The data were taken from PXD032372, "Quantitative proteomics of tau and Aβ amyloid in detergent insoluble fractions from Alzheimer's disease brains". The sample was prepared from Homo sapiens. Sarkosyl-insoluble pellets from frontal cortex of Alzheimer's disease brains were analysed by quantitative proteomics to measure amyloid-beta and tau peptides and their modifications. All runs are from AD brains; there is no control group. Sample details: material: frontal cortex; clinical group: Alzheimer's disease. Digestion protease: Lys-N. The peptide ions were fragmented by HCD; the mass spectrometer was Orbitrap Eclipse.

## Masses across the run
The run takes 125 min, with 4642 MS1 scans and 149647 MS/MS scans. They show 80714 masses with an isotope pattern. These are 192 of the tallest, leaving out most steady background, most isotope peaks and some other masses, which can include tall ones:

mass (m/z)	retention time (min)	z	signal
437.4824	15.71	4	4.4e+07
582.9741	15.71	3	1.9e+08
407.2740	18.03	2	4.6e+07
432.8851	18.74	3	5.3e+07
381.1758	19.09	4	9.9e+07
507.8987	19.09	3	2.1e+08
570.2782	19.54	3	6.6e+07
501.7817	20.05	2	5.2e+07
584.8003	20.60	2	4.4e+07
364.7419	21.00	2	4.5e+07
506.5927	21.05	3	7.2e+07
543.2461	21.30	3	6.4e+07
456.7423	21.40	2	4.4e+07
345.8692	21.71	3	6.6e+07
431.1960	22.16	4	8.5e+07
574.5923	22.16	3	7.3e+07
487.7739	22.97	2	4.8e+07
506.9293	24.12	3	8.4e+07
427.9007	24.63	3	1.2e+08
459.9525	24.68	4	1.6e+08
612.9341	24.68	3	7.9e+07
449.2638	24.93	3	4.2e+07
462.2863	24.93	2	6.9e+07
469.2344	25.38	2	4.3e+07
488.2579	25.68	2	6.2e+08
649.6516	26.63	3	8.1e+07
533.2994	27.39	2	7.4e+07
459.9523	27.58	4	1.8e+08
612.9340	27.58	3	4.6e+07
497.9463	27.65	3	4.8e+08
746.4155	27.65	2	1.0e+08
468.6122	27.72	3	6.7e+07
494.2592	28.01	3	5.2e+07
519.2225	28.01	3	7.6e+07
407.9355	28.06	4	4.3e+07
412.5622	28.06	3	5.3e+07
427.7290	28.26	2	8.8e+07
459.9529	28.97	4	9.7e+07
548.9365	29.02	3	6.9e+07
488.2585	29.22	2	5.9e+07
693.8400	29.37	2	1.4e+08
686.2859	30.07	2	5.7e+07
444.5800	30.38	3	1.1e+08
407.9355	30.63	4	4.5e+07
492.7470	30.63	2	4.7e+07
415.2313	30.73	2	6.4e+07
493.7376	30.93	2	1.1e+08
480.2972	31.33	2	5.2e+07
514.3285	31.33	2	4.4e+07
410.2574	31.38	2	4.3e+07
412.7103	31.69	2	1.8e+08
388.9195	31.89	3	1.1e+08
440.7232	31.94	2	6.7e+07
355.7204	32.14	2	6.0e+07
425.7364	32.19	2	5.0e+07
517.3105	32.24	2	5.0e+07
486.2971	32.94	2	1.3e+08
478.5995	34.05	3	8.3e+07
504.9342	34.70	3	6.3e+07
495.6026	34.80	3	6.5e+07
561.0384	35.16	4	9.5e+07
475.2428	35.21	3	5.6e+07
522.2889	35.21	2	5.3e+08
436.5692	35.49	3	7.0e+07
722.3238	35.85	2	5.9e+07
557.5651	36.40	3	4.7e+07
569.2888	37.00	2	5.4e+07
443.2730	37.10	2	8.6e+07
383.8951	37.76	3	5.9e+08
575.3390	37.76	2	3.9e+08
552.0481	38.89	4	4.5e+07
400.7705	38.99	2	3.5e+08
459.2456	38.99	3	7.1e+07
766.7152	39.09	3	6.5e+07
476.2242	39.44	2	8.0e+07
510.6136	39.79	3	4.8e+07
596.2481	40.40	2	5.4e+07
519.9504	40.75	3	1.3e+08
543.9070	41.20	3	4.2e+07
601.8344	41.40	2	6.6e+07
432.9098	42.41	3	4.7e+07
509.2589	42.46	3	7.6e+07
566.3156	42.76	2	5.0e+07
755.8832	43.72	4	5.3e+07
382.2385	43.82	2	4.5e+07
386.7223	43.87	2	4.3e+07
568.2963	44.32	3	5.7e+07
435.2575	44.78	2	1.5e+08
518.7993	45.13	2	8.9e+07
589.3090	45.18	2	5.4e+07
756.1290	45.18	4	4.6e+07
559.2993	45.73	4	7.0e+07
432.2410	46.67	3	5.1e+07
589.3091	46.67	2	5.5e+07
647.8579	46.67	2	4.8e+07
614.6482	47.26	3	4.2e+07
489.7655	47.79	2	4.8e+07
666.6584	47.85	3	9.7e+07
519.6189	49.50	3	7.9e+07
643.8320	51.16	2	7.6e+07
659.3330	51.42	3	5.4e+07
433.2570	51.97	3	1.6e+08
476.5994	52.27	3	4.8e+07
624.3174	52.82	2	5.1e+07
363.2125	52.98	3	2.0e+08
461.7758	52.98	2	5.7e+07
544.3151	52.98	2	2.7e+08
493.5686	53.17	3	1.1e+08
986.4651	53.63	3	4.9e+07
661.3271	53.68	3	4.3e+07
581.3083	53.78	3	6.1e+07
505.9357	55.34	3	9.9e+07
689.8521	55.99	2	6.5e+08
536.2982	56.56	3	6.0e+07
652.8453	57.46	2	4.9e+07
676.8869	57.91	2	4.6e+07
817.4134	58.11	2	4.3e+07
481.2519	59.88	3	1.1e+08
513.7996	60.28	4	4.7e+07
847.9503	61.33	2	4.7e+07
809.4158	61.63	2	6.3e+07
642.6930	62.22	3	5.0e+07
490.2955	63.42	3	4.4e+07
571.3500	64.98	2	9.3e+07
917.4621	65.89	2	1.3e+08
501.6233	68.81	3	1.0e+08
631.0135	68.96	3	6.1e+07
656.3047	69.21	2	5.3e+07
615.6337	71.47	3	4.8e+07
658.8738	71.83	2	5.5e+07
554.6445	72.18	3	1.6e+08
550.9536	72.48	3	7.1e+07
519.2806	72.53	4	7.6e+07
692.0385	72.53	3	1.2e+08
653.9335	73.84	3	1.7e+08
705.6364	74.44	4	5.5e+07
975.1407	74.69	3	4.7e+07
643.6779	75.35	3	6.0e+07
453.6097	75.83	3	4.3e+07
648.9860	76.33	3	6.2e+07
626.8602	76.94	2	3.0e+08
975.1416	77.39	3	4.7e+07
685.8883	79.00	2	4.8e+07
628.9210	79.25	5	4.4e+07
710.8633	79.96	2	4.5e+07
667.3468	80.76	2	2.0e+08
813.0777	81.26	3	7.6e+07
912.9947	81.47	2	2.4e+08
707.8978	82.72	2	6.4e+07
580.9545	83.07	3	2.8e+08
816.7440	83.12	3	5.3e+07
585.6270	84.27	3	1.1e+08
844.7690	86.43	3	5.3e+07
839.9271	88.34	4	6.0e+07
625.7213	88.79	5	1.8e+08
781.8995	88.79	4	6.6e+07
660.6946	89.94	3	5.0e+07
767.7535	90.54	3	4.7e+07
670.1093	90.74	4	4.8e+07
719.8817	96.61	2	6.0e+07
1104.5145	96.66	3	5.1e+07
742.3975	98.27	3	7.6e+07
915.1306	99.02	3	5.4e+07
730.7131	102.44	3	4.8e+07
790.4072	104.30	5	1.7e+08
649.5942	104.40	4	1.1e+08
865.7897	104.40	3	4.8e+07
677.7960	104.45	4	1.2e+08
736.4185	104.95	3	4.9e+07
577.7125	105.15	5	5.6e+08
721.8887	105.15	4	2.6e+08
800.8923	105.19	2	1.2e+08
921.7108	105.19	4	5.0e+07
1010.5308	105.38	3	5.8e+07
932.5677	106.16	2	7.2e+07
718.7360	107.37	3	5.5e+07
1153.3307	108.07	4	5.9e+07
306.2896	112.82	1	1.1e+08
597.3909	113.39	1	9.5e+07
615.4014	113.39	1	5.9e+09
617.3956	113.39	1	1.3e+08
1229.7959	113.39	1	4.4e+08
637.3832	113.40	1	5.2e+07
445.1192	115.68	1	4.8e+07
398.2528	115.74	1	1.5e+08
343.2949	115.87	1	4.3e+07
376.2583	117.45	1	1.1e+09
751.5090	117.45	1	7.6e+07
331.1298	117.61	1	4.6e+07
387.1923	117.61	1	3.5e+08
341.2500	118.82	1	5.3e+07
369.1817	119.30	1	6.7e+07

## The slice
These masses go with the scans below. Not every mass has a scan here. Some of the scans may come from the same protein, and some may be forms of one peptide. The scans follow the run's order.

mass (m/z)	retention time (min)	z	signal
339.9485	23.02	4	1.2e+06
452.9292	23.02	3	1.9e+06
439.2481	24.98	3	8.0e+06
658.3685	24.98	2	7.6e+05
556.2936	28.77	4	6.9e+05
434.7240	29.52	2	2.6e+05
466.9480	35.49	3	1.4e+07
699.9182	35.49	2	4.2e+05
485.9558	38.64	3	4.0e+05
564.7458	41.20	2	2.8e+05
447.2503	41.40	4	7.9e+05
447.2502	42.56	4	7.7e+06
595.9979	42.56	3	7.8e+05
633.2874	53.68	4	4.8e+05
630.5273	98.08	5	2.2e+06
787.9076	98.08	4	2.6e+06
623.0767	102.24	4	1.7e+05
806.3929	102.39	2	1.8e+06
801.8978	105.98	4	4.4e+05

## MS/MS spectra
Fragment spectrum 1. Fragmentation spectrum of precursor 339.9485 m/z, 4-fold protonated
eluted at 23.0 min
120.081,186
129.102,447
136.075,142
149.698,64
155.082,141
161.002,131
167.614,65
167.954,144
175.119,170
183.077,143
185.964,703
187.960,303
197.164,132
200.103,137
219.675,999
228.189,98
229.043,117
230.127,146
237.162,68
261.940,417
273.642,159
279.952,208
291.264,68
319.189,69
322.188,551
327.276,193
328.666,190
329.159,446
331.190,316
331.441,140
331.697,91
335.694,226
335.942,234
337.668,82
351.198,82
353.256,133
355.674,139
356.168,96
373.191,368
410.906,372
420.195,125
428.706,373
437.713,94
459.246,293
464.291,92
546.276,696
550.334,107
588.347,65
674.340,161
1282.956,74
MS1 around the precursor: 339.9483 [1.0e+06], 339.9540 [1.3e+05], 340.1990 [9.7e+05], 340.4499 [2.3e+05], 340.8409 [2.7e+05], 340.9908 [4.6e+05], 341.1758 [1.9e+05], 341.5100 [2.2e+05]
What it could be:
#1 KKLLEAQSHFR | secure
Source protein: Spectrin alpha chain, non-erythrocytic 1 (SPTAN1, Q13813)
Peak identities: 546.276: y4; 322.188: y2; 129.102: b2²⁺; 329.159: y5-NH3²⁺; 428.706: y7-H2O²⁺; 373.191: y6²⁺; 459.246: y3; 335.942: prec-NH3⁴⁺+i; 335.694: prec-NH3⁴⁺; 328.666: y5-H2O²⁺; 120.081: F immonium; 175.119: y1; 674.340: y5; 273.642: y4²⁺; 230.127: y3²⁺; 200.103: internal-AQ; 353.256: b3-NH3; 437.713: y7²⁺; 337.668: y5²⁺

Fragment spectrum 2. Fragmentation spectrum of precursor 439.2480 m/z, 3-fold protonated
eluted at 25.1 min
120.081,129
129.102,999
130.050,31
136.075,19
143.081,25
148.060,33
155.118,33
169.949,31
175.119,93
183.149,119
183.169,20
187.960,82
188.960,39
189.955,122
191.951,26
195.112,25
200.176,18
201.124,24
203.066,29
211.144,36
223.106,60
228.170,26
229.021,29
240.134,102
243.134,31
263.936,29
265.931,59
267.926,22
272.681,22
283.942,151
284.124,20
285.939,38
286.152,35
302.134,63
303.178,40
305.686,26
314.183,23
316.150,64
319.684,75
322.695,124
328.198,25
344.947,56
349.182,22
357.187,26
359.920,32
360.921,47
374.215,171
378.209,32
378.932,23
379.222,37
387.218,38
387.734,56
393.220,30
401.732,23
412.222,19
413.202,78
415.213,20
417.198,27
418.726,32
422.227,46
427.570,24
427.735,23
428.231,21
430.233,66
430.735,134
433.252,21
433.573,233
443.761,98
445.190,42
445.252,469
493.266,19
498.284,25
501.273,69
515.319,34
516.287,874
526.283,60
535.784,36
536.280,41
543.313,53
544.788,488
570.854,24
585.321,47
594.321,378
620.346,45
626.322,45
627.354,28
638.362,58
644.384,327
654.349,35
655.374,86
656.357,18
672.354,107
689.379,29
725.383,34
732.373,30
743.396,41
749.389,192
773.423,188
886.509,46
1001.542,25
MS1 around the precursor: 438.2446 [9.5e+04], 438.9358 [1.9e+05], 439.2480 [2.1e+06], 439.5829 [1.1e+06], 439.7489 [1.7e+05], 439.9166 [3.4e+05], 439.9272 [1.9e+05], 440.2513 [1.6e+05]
What it could be:
#1 KVSDLEKAAAQR | secure
Source protein: Spectrin alpha chain, non-erythrocytic 1 (SPTAN1, Q13813)
Peak identities: 516.287: y5; 544.788: y10²⁺; 445.252: y4; 594.321: y11²⁺; 644.384: y6; 433.573: prec-NH3³⁺; 773.423: y7; 374.215: y3; 322.695: y6²⁺; 672.354: b6; 443.761: y8²⁺; 175.119: y1; 413.202: b4-NH3; 501.273: y9²⁺; 430.233: b4; 316.150: internal-SDL; 302.134: internal-VSD; 526.283: b5-NH3; 543.313: b5; 585.321: y11-H2O²⁺; 886.509: y8; 445.190: internal-SDLE; 536.280: y10-NH3²⁺; 303.178: y2; 387.218: y7²⁺; 211.144: b2-NH3; 535.784: y10-H2O²⁺; 654.349: b6-H2O; 286.152: y2-NH3; 515.319: a5; 378.209: y7-H2O²⁺; 243.134: internal-LE; 203.066: internal-SD; 627.354: y6-NH3; 228.170: b2; 357.187: y3-NH3; 498.284: b10-H2O²⁺; 143.081: internal-AA; 1001.542: y9; 427.735: b8-NH3²⁺; 314.183: y6-NH3²⁺; 428.231: y4-NH3; 433.252: prec-H2O³⁺; 284.124: internal-VSD-H2O; 412.222: b4-H2O; 200.176: a2

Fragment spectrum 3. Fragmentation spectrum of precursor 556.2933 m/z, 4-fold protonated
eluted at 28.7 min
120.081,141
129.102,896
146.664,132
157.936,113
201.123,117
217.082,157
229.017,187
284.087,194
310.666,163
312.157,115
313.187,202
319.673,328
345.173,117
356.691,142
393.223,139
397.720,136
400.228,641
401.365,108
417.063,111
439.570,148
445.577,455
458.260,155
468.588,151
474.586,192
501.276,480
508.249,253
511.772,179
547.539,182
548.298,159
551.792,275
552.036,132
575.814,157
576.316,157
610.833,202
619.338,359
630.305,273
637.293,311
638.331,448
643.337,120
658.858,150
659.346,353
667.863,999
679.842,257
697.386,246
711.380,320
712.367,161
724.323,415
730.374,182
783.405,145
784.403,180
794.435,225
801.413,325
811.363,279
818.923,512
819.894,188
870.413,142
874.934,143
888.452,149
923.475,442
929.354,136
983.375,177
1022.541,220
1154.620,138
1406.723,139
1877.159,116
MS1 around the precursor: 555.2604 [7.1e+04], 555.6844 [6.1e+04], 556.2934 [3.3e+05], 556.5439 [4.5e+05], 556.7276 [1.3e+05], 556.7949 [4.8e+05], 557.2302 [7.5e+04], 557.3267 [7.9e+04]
What it could be:
#1 KTDLQGSASPSKVEGVHTPRQ | secure
Source protein: Phosphofurin acidic cluster sorting protein 1 (PACS1, Q6VY07)
Peak identities: 667.863: y12²⁺; 400.228: y3; 818.923: y16²⁺; 501.276: y4; 445.577: y12³⁺; 638.331: y5; 923.475: y8; 619.338: y11²⁺; 659.346: y12-NH3²⁺; 319.673: y5²⁺; 801.413: b8; 711.380: y13²⁺; 551.792: prec-H2O⁴⁺; 794.435: y7; 1022.541: y9; 610.833: y11-NH3²⁺; 313.187: internal-PSK; 474.586: y13³⁺; 730.374: b7; 784.403: b16-NH3²⁺; 511.772: y9²⁺; 310.666: y5-H2O²⁺; 712.367: b7-H2O; 217.082: internal-TD; 575.814: y10²⁺; 576.316: y10²⁺+i; 458.260: b4; 658.858: y12-H2O²⁺; 888.452: b9; 783.405: b8-H2O; 356.691: b7-H2O²⁺; 397.720: y7²⁺; 552.036: prec-NH3⁴⁺; 643.337: b6; 345.173: b3

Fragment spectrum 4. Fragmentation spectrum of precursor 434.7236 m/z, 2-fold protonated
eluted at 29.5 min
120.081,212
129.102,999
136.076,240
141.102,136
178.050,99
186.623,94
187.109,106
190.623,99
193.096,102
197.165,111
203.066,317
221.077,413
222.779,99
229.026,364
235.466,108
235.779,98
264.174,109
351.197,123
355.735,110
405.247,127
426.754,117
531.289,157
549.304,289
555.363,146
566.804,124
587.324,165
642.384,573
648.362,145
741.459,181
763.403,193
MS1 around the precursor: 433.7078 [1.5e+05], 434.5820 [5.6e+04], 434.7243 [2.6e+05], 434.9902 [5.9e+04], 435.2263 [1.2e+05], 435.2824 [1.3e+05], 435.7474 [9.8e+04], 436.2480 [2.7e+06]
What it could be:
#1 KYLGSVDS | probable
Source protein: Phosphofurin acidic cluster sorting protein 1 (PACS1, Q6VY07)
Peak identities: 221.077: y2; 203.066: y2-H2O; 549.304: b5; 136.076: Y immonium; 763.403: b7; 531.289: b5-H2O; 648.362: b6; 405.247: b3; 264.174: a2

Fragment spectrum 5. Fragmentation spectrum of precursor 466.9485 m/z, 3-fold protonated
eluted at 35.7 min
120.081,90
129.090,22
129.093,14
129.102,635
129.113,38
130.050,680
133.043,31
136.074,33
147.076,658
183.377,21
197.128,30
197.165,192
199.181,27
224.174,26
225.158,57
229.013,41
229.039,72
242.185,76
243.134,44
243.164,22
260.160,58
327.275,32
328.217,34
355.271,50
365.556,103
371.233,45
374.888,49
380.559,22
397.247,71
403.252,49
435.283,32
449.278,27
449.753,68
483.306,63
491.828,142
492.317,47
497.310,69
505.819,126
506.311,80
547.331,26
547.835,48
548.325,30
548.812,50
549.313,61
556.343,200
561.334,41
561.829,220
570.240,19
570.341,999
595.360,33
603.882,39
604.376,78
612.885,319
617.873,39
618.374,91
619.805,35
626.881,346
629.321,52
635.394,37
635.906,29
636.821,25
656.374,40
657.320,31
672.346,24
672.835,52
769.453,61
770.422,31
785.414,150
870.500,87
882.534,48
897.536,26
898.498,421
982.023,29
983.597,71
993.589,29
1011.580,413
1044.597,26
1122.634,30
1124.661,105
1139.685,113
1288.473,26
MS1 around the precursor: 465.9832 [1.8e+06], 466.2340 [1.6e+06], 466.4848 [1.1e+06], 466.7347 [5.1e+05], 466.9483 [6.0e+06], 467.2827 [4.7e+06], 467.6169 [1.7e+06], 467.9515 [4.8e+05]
What it could be:
#1 KIIKERELELQ | secure
Source protein: Spectrin alpha chain, non-erythrocytic 1 (SPTAN1, Q13813)
Peak identities: 570.341: b9²⁺; 130.050: y1-NH3; 147.076: y1; 626.881: b10²⁺; 561.829: b9-NH3²⁺; 505.819: b8²⁺; 1139.685: b9; 618.374: b10-NH3²⁺; 242.185: b2; 497.310: b8-NH3²⁺; 260.160: y2; 225.158: b2-NH3; 355.271: b3; 243.134: y2-NH3; 561.334: b9-H2O²⁺; 617.873: b10-H2O²⁺; 129.113: R immonium; 327.275: a3; 449.278: b7²⁺; 224.174: b2-H2O

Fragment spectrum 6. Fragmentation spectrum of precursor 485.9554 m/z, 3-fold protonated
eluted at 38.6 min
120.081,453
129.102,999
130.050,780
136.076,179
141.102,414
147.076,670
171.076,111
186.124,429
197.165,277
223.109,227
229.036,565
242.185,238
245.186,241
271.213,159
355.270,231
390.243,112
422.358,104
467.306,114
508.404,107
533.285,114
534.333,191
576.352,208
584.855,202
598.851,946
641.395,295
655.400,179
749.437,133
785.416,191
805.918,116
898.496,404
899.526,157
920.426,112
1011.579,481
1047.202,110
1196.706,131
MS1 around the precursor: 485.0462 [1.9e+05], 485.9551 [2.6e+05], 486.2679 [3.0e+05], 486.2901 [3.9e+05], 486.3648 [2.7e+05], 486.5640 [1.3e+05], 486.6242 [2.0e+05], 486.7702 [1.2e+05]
What it could be:
#1 KIIK(+57.02)ERELELQ | outside chance
#2 KIIKE(+57.02)RELELQ | outside chance
#3 KIIKERE(+57.02)LELQ | outside chance
Localization is not certain.
Source protein: Spectrin alpha chain, non-erythrocytic 1 (SPTAN1, Q13813), if the peptide is right
Peak identities under the best match: 598.851: b9²⁺; 130.050: y1-NH3; 147.076: y1; 242.185: b2; 355.270: b3; 534.333: b8²⁺; 655.400: b10²⁺; 1196.706: b9

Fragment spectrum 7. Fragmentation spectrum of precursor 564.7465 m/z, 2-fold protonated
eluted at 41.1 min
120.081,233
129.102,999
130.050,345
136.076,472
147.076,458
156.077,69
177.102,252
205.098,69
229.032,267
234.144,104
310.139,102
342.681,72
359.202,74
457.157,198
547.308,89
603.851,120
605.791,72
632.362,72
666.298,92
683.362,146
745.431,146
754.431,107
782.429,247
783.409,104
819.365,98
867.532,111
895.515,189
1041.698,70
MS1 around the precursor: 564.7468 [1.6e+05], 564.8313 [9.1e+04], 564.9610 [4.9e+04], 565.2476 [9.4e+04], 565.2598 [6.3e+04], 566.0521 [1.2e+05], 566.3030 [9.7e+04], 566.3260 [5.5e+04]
What it could be:
#1 KFPDEDSYQ | favoured
Source protein: Phosphofurin acidic cluster sorting protein 1 (PACS1, Q6VY07), if the peptide is right
Peak identities: 136.076: Y immonium; 147.076: y1; 130.050: y1-NH3; 120.081: F immonium; 457.157: internal-PDED; 310.139: y2; 819.365: b7

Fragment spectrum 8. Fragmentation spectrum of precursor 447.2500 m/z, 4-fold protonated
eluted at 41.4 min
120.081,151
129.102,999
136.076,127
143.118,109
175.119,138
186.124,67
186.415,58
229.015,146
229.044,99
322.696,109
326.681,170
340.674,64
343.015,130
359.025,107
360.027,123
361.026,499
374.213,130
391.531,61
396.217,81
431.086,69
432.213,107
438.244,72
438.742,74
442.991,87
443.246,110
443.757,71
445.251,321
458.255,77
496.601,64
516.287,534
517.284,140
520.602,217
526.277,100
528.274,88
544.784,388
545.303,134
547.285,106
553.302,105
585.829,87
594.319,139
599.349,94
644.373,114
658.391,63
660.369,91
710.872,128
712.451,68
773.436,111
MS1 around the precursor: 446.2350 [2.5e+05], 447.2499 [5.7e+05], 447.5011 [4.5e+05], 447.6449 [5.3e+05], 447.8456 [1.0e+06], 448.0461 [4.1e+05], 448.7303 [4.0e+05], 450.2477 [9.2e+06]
Relative to scan 2, the neutral mass is about 470.25 Da heavier. The peaks in common include that scan's y4, y5, y6, y6²⁺, y7, y8²⁺, y10²⁺ and y11²⁺.
What it could be:
#1 KGLN(+0.98)GKVSDLEKAAAQR | probable
Source protein: Spectrin alpha chain, non-erythrocytic 1 (SPTAN1, Q13813)
Peak identities: 516.287: y5; 544.784: y10²⁺; 445.251: y4; 594.319: y11²⁺; 175.119: y1; 374.213: y3; 644.373: y6; 773.436: y7; 443.246: prec-NH3⁴⁺+i; 322.696: y6²⁺; 553.302: y16³⁺; 599.349: b6; 442.991: prec-NH3⁴⁺; 396.217: b4-H2O; 458.255: y13³⁺; 443.757: y8²⁺; 186.124: b2; 496.601: y14³⁺

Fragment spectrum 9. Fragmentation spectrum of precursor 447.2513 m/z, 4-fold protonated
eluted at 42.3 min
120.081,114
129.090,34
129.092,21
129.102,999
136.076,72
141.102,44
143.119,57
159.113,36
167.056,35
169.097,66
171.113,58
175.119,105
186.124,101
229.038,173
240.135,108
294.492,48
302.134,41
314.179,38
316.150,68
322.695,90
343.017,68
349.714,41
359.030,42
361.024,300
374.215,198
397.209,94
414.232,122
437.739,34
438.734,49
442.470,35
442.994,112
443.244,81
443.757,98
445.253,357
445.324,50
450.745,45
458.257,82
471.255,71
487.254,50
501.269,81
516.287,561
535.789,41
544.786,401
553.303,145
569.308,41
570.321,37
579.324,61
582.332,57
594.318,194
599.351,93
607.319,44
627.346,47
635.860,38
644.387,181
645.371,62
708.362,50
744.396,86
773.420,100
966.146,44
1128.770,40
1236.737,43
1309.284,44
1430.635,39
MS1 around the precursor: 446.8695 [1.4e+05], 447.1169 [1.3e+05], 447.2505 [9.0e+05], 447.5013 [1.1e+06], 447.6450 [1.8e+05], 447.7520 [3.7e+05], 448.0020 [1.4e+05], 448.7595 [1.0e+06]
Same precursor as scan 8. Recurring here: that scan's y6, y6²⁺, y7, y8²⁺, y10²⁺, y11²⁺, y13³⁺ and y16³⁺.
What it could be:
#1 KGLN(+0.98)GKVSDLEKAAAQR | secure
Source protein: Spectrin alpha chain, non-erythrocytic 1 (SPTAN1, Q13813)
Peak identities: 516.287: y5; 544.786: y10²⁺; 445.253: y4; 374.215: y3; 594.318: y11²⁺; 644.387: y6; 553.303: y16³⁺; 414.232: b4; 442.994: prec-NH3⁴⁺; 175.119: y1; 186.124: b2; 773.420: y7; 443.757: y8²⁺; 397.209: b4-NH3; 599.351: b6; 322.695: y6²⁺; 744.396: y14²⁺; 458.257: y13³⁺; 443.244: prec-NH3⁴⁺+i; 501.269: y9²⁺; 471.255: b5; 316.150: internal-SDL; 169.097: b2-NH3; 171.113: internal-GL; 143.119: internal-GL-CO; 582.332: b6-NH3; 627.346: y6-NH3; 450.745: b9²⁺; 141.102: b3-H2O²⁺; 535.789: y10-H2O²⁺; 349.714: b7²⁺; 302.134: internal-VSD; 314.179: y6-NH3²⁺; 635.860: b12²⁺

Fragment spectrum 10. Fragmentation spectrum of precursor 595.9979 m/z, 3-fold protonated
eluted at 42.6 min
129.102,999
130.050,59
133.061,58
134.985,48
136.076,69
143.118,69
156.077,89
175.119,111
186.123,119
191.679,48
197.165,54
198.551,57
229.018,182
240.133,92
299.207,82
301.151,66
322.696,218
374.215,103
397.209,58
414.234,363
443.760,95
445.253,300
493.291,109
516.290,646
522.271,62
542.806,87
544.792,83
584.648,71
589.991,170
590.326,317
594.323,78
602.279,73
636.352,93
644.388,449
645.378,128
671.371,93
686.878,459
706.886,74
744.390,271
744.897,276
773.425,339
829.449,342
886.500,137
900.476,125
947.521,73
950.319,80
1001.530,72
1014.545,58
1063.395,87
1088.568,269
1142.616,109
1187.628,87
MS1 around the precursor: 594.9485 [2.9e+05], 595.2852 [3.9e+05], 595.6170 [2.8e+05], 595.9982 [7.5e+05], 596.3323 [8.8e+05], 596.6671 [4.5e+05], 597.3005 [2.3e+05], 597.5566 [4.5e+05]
Same neutral mass as scan 8, at another charge. Shared peaks include that scan's y4, y5, y6, y6²⁺, y7, y8²⁺, y10²⁺ and y11²⁺.
What it could be:
#1 KGLN(+0.98)GKVSDLEKAAAQR | secure
Source protein: Spectrin alpha chain, non-erythrocytic 1 (SPTAN1, Q13813)
Peak identities: 516.290: y5; 686.878: y13²⁺; 644.388: y6; 414.234: b4; 829.449: y16²⁺; 773.425: y7; 590.326: prec-NH3³⁺; 445.253: y4; 744.897: y14²⁺+i; 744.390: y14²⁺; 1088.568: y10; 322.696: y6²⁺; 589.991: prec-H2O³⁺; 886.500: y8; 900.476: b9; 186.123: b2; 175.119: y1; 1142.616: b11; 374.215: y3; 443.760: y8²⁺; 671.371: b13²⁺; 1187.628: y11; 544.792: y10²⁺; 299.207: b3; 594.323: y11²⁺; 706.886: b14²⁺; 1001.530: y9; 301.151: internal-N(+0.98)GK; 397.209: b4-NH3

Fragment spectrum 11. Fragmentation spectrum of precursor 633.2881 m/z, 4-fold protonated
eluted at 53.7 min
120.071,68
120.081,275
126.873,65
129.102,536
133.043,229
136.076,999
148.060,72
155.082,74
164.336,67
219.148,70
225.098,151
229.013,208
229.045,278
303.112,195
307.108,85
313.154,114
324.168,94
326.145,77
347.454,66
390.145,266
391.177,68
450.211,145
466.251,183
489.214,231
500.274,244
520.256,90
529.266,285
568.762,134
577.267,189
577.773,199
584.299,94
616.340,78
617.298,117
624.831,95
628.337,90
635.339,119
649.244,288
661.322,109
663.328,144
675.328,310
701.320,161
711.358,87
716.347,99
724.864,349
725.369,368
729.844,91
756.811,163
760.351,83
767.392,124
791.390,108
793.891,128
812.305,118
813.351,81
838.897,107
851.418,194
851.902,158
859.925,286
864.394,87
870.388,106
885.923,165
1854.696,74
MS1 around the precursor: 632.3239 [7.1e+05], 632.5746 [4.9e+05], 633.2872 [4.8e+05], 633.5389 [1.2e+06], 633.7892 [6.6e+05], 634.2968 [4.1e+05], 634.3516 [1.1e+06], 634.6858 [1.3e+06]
What it could be:
#1 KEELYQNLTREQADYC(+57.02)VSHM(+15.99) | secure
Source protein: Spectrin alpha chain, non-erythrocytic 1 (SPTAN1, Q13813)
Peak identities: 136.076: Y immonium; 649.244: y5; 859.925: b14²⁺; 390.145: y3; 500.274: b4; 489.214: y4; 133.043: C(cam) immonium; 303.112: y2; 851.418: b14-NH3²⁺; 756.811: y12²⁺; 663.328: b5; 793.891: b13-NH3²⁺; 635.339: a5; 812.305: y6; 791.390: b6; 870.388: y14²⁺; 324.168: internal-VSH; 813.351: y13²⁺; 326.145: y3-CH4SO

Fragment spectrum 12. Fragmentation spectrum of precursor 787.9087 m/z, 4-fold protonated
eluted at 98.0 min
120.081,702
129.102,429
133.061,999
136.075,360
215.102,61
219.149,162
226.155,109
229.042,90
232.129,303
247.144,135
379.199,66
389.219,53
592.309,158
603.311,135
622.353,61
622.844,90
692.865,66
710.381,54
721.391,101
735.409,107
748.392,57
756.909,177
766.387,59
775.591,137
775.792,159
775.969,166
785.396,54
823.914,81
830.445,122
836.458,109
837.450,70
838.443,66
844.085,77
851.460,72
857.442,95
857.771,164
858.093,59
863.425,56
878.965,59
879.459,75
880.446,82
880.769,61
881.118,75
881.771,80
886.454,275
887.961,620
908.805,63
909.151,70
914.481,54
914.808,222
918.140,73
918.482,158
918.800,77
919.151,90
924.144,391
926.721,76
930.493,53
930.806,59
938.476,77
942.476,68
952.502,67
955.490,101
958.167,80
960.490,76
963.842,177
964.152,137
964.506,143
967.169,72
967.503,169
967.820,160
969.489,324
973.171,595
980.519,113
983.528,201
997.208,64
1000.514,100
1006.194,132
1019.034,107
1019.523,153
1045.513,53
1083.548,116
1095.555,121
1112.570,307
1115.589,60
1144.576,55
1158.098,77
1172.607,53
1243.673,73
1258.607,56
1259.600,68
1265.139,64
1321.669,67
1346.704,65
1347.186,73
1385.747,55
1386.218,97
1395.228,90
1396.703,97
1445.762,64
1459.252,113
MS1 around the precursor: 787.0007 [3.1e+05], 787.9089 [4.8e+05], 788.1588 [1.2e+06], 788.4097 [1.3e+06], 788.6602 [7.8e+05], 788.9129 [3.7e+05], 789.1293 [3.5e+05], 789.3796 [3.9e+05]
What it could be:
#1 KPYVDGKGRELPTAFDYVEFTRSLFVN | secure
Source protein: Spectrin alpha chain, non-erythrocytic 1 (SPTAN1, Q13813)
Peak identities: 133.061: y1; 120.081: F immonium; 887.961: b16²⁺; 973.171: b25³⁺; 924.144: b24³⁺; 136.075: Y immonium; 969.489: b17²⁺; 1112.570: y9; 232.129: y2; 886.454: b23³⁺; 983.528: y8; 756.909: b14²⁺; 857.771: b22³⁺+i; 219.149: internal-FV-CO; 592.309: b16³⁺; 247.144: internal-FV; 603.311: b5; 1006.194: b26³⁺; 830.445: b15²⁺; 1095.555: y9-NH3; 1083.548: b19²⁺; 1459.252: b25²⁺; 836.458: y7; 226.155: b2; 735.409: y6; 1019.034: b18²⁺; 721.391: b13²⁺; 857.442: b22³⁺; 960.490: b17-H2O²⁺; 879.459: b16-NH3²⁺; 1243.673: b11; 379.199: y3; 1265.139: y22-NH3²⁺; 215.102: y2-NH3; 622.353: b11²⁺; 878.965: b16-H2O²⁺; 748.392: b14-NH3²⁺; 389.219: b3

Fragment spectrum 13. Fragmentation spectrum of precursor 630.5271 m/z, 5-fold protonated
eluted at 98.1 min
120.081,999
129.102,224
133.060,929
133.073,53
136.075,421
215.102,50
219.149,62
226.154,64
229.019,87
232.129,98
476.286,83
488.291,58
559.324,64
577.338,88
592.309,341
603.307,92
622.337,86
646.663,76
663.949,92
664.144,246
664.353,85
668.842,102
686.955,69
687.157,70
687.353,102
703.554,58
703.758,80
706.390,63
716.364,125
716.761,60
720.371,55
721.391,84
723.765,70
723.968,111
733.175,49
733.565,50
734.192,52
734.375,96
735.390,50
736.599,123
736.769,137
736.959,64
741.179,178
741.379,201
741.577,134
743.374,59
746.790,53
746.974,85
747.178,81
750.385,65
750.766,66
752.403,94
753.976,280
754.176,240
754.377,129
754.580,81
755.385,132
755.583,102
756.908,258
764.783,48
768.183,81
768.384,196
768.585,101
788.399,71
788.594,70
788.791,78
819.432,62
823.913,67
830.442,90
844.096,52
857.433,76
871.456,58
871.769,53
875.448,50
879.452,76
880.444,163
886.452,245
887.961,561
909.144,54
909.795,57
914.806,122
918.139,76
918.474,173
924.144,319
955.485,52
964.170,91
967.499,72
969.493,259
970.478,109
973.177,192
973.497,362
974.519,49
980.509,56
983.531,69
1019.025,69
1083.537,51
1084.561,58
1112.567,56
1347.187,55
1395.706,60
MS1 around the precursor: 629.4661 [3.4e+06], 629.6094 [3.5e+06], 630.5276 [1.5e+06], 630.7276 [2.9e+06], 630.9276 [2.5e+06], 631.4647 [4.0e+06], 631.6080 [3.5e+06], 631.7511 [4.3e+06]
The same neutral mass as scan 12, at another charge and at about the same time. The peaks in common include that scan's b22³⁺, b23³⁺, b24³⁺, b25³⁺, y1, y2, y8 and y9.
What it could be:
#1 KPYVDGKGRELPTAFDYVEFTRSLFVN | secure
Source protein: Spectrin alpha chain, non-erythrocytic 1 (SPTAN1, Q13813)
Peak identities: 120.081: F immonium; 133.060: y1; 887.961: b16²⁺; 136.075: Y immonium; 592.309: b16³⁺; 924.144: b24³⁺; 969.493: b17²⁺; 756.908: b14²⁺; 886.452: b23³⁺; 973.177: b25³⁺; 232.129: y2; 603.307: b5; 830.442: b15²⁺; 622.337: b11²⁺; 721.391: b13²⁺; 857.433: b22³⁺; 646.663: b17³⁺; 879.452: b16-NH3²⁺; 1019.025: b18²⁺; 983.531: y8; 226.154: b2; 819.432: y7-NH3; 488.291: b4; 1112.567: y9; 1083.537: b19²⁺; 215.102: y2-NH3

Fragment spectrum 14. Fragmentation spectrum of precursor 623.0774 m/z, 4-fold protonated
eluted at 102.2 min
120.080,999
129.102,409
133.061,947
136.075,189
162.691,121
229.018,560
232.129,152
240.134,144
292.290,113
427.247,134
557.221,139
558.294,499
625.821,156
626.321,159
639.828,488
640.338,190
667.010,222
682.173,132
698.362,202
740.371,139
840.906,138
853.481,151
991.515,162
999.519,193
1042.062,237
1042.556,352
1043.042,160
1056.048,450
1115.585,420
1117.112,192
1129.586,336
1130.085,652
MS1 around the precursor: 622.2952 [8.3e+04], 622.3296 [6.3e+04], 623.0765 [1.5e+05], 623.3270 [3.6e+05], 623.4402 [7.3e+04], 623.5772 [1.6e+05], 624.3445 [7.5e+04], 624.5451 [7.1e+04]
Relative to scan 13, this peptide measures about 659.32 Da lighter. Shared peaks include that scan's y1 and y2. Moved by the same mass, divided by the ion's charge: scan 13's b14²⁺ to 427.247 (b8²⁺ here), b16²⁺ to 558.294 (b10²⁺ here), b17²⁺ to 639.828 (b11²⁺ here).
What it could be:
#1 KGRELPTAFDYVEFTRSLFVN | probable
Source protein: Spectrin alpha chain, non-erythrocytic 1 (SPTAN1, Q13813)
Peak identities: 120.080: F immonium; 133.061: y1; 1130.085: b19²⁺+i; 558.294: b10²⁺; 639.828: b11²⁺; 1056.048: b18²⁺; 1115.585: b10; 1129.586: b19²⁺; 999.519: b17²⁺; 136.075: Y immonium; 232.129: y2; 853.481: b8; 427.247: b8²⁺

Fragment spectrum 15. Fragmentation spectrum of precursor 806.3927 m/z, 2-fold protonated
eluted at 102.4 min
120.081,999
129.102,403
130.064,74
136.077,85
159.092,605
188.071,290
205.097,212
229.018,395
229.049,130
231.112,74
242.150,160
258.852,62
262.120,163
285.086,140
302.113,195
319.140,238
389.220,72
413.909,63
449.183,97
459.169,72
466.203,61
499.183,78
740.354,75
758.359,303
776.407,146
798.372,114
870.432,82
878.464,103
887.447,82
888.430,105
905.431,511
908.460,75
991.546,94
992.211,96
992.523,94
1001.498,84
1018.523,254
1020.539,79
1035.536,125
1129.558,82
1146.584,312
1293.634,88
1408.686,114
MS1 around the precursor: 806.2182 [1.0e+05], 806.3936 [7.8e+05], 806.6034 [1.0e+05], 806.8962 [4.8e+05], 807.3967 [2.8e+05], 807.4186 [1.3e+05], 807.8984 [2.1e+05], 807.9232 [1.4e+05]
What it could be:
#1 KLDENSAFLQFNW | secure
Source protein: Spectrin alpha chain, non-erythrocytic 1 (SPTAN1, Q13813)
Peak identities: 120.081: F immonium; 159.092: W immonium; 905.431: b8; 1146.584: b10; 758.359: b7; 1018.523: b9; 319.140: y2; 205.097: y1; 302.113: y2-NH3; 262.120: internal-FN; 242.150: internal-LQ; 449.183: y3-NH3; 1293.634: b11; 1001.498: b9-NH3; 1129.558: b10-NH3; 740.354: b7-H2O; 466.203: y3

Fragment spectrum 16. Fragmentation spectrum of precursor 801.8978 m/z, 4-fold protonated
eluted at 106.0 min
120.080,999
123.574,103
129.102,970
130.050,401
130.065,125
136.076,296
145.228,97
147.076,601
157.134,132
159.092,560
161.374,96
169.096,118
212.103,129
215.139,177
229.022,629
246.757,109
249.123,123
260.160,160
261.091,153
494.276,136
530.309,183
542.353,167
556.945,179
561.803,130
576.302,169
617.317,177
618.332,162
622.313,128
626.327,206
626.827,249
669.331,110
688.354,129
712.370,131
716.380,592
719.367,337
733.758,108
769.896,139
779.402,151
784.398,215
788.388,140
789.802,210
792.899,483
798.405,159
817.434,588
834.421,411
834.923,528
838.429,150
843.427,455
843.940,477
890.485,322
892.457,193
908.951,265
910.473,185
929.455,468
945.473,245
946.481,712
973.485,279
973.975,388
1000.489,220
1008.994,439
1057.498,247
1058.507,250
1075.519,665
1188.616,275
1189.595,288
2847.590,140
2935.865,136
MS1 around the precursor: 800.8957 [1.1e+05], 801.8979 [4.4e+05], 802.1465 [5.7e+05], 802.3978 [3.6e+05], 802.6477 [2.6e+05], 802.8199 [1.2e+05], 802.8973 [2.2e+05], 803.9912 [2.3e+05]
What it could be:
#1 KSFRVASNPYTWFTMEALEETWRNLQ | secure
Source protein: Spectrin alpha chain, non-erythrocytic 1 (SPTAN1, Q13813)
Peak identities: 120.080: F immonium; 946.481: y7; 1075.519: y8; 147.076: y1; 716.380: y5; 817.434: y6; 159.092: W immonium; 834.923: b14-NH3²⁺; 792.899: b13²⁺; 929.455: y7-NH3; 843.427: b14²⁺; 1008.994: b17²⁺; 834.421: b14-H2O²⁺; 130.050: y1-NH3; 719.367: b12²⁺; 890.485: b8; 136.076: Y immonium; 973.485: b16²⁺; 1188.616: y9; 908.951: b15²⁺; 1058.507: y8-NH3; 626.827: b11²⁺+i; 1057.498: y8-H2O; 1000.489: b17-NH3²⁺; 784.398: b13-NH3²⁺; 626.327: b11²⁺; 530.309: y4; 617.317: b11-H2O²⁺; 260.160: y2; 261.091: internal-ME; 494.276: b9²⁺; 212.103: internal-NP; 249.123: internal-FT

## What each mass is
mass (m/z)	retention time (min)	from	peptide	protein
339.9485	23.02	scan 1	KKLLEAQSHFR	SPTAN1
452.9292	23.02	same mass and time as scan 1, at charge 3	KKLLEAQSHFR	SPTAN1
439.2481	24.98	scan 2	KVSDLEKAAAQR	SPTAN1
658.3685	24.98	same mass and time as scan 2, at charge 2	KVSDLEKAAAQR	SPTAN1
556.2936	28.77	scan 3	KTDLQGSASPSKVEGVHTPRQ	PACS1
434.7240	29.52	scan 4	KYLGSVDS	PACS1
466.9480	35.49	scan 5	KIIKERELELQ	SPTAN1
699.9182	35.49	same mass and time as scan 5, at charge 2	KIIKERELELQ	SPTAN1
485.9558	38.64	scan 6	KIIK(+57.02)ERELELQ (only a guess)	SPTAN1, if the peptide is right
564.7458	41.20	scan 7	KFPDEDSYQ (uncertain)	PACS1, if the peptide is right
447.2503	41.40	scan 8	KGLN(+0.98)GKVSDLEKAAAQR	SPTAN1
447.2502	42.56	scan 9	KGLN(+0.98)GKVSDLEKAAAQR	SPTAN1
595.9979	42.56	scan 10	KGLN(+0.98)GKVSDLEKAAAQR	SPTAN1
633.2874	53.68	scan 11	KEELYQNLTREQADYC(+57.02)VSHM(+15.99)	SPTAN1
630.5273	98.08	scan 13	KPYVDGKGRELPTAFDYVEFTRSLFVN	SPTAN1
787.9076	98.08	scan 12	KPYVDGKGRELPTAFDYVEFTRSLFVN	SPTAN1
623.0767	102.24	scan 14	KGRELPTAFDYVEFTRSLFVN	SPTAN1
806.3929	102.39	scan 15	KLDENSAFLQFNW	SPTAN1
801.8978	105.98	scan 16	KSFRVASNPYTWFTMEALEETWRNLQ	SPTAN1

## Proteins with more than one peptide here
- Scans 1, 2, 5, 8, 9, 10, 11, 12, 13, 14, 15 and 16: 9 peptides of Spectrin alpha chain, non-erythrocytic 1 (SPTAN1, Q13813). These scans cover residues 1952-1968, 1971-1983, 2077-2087, 2158-2194 and 2426-2472 of its 2472 residues. Scan 6 may belong here too.
- Scans 3 and 4: 2 peptides of Phosphofurin acidic cluster sorting protein 1 (PACS1, Q6VY07). These scans cover residues 487-507 and 671-678 of its 963 residues. Scan 7 may belong here too.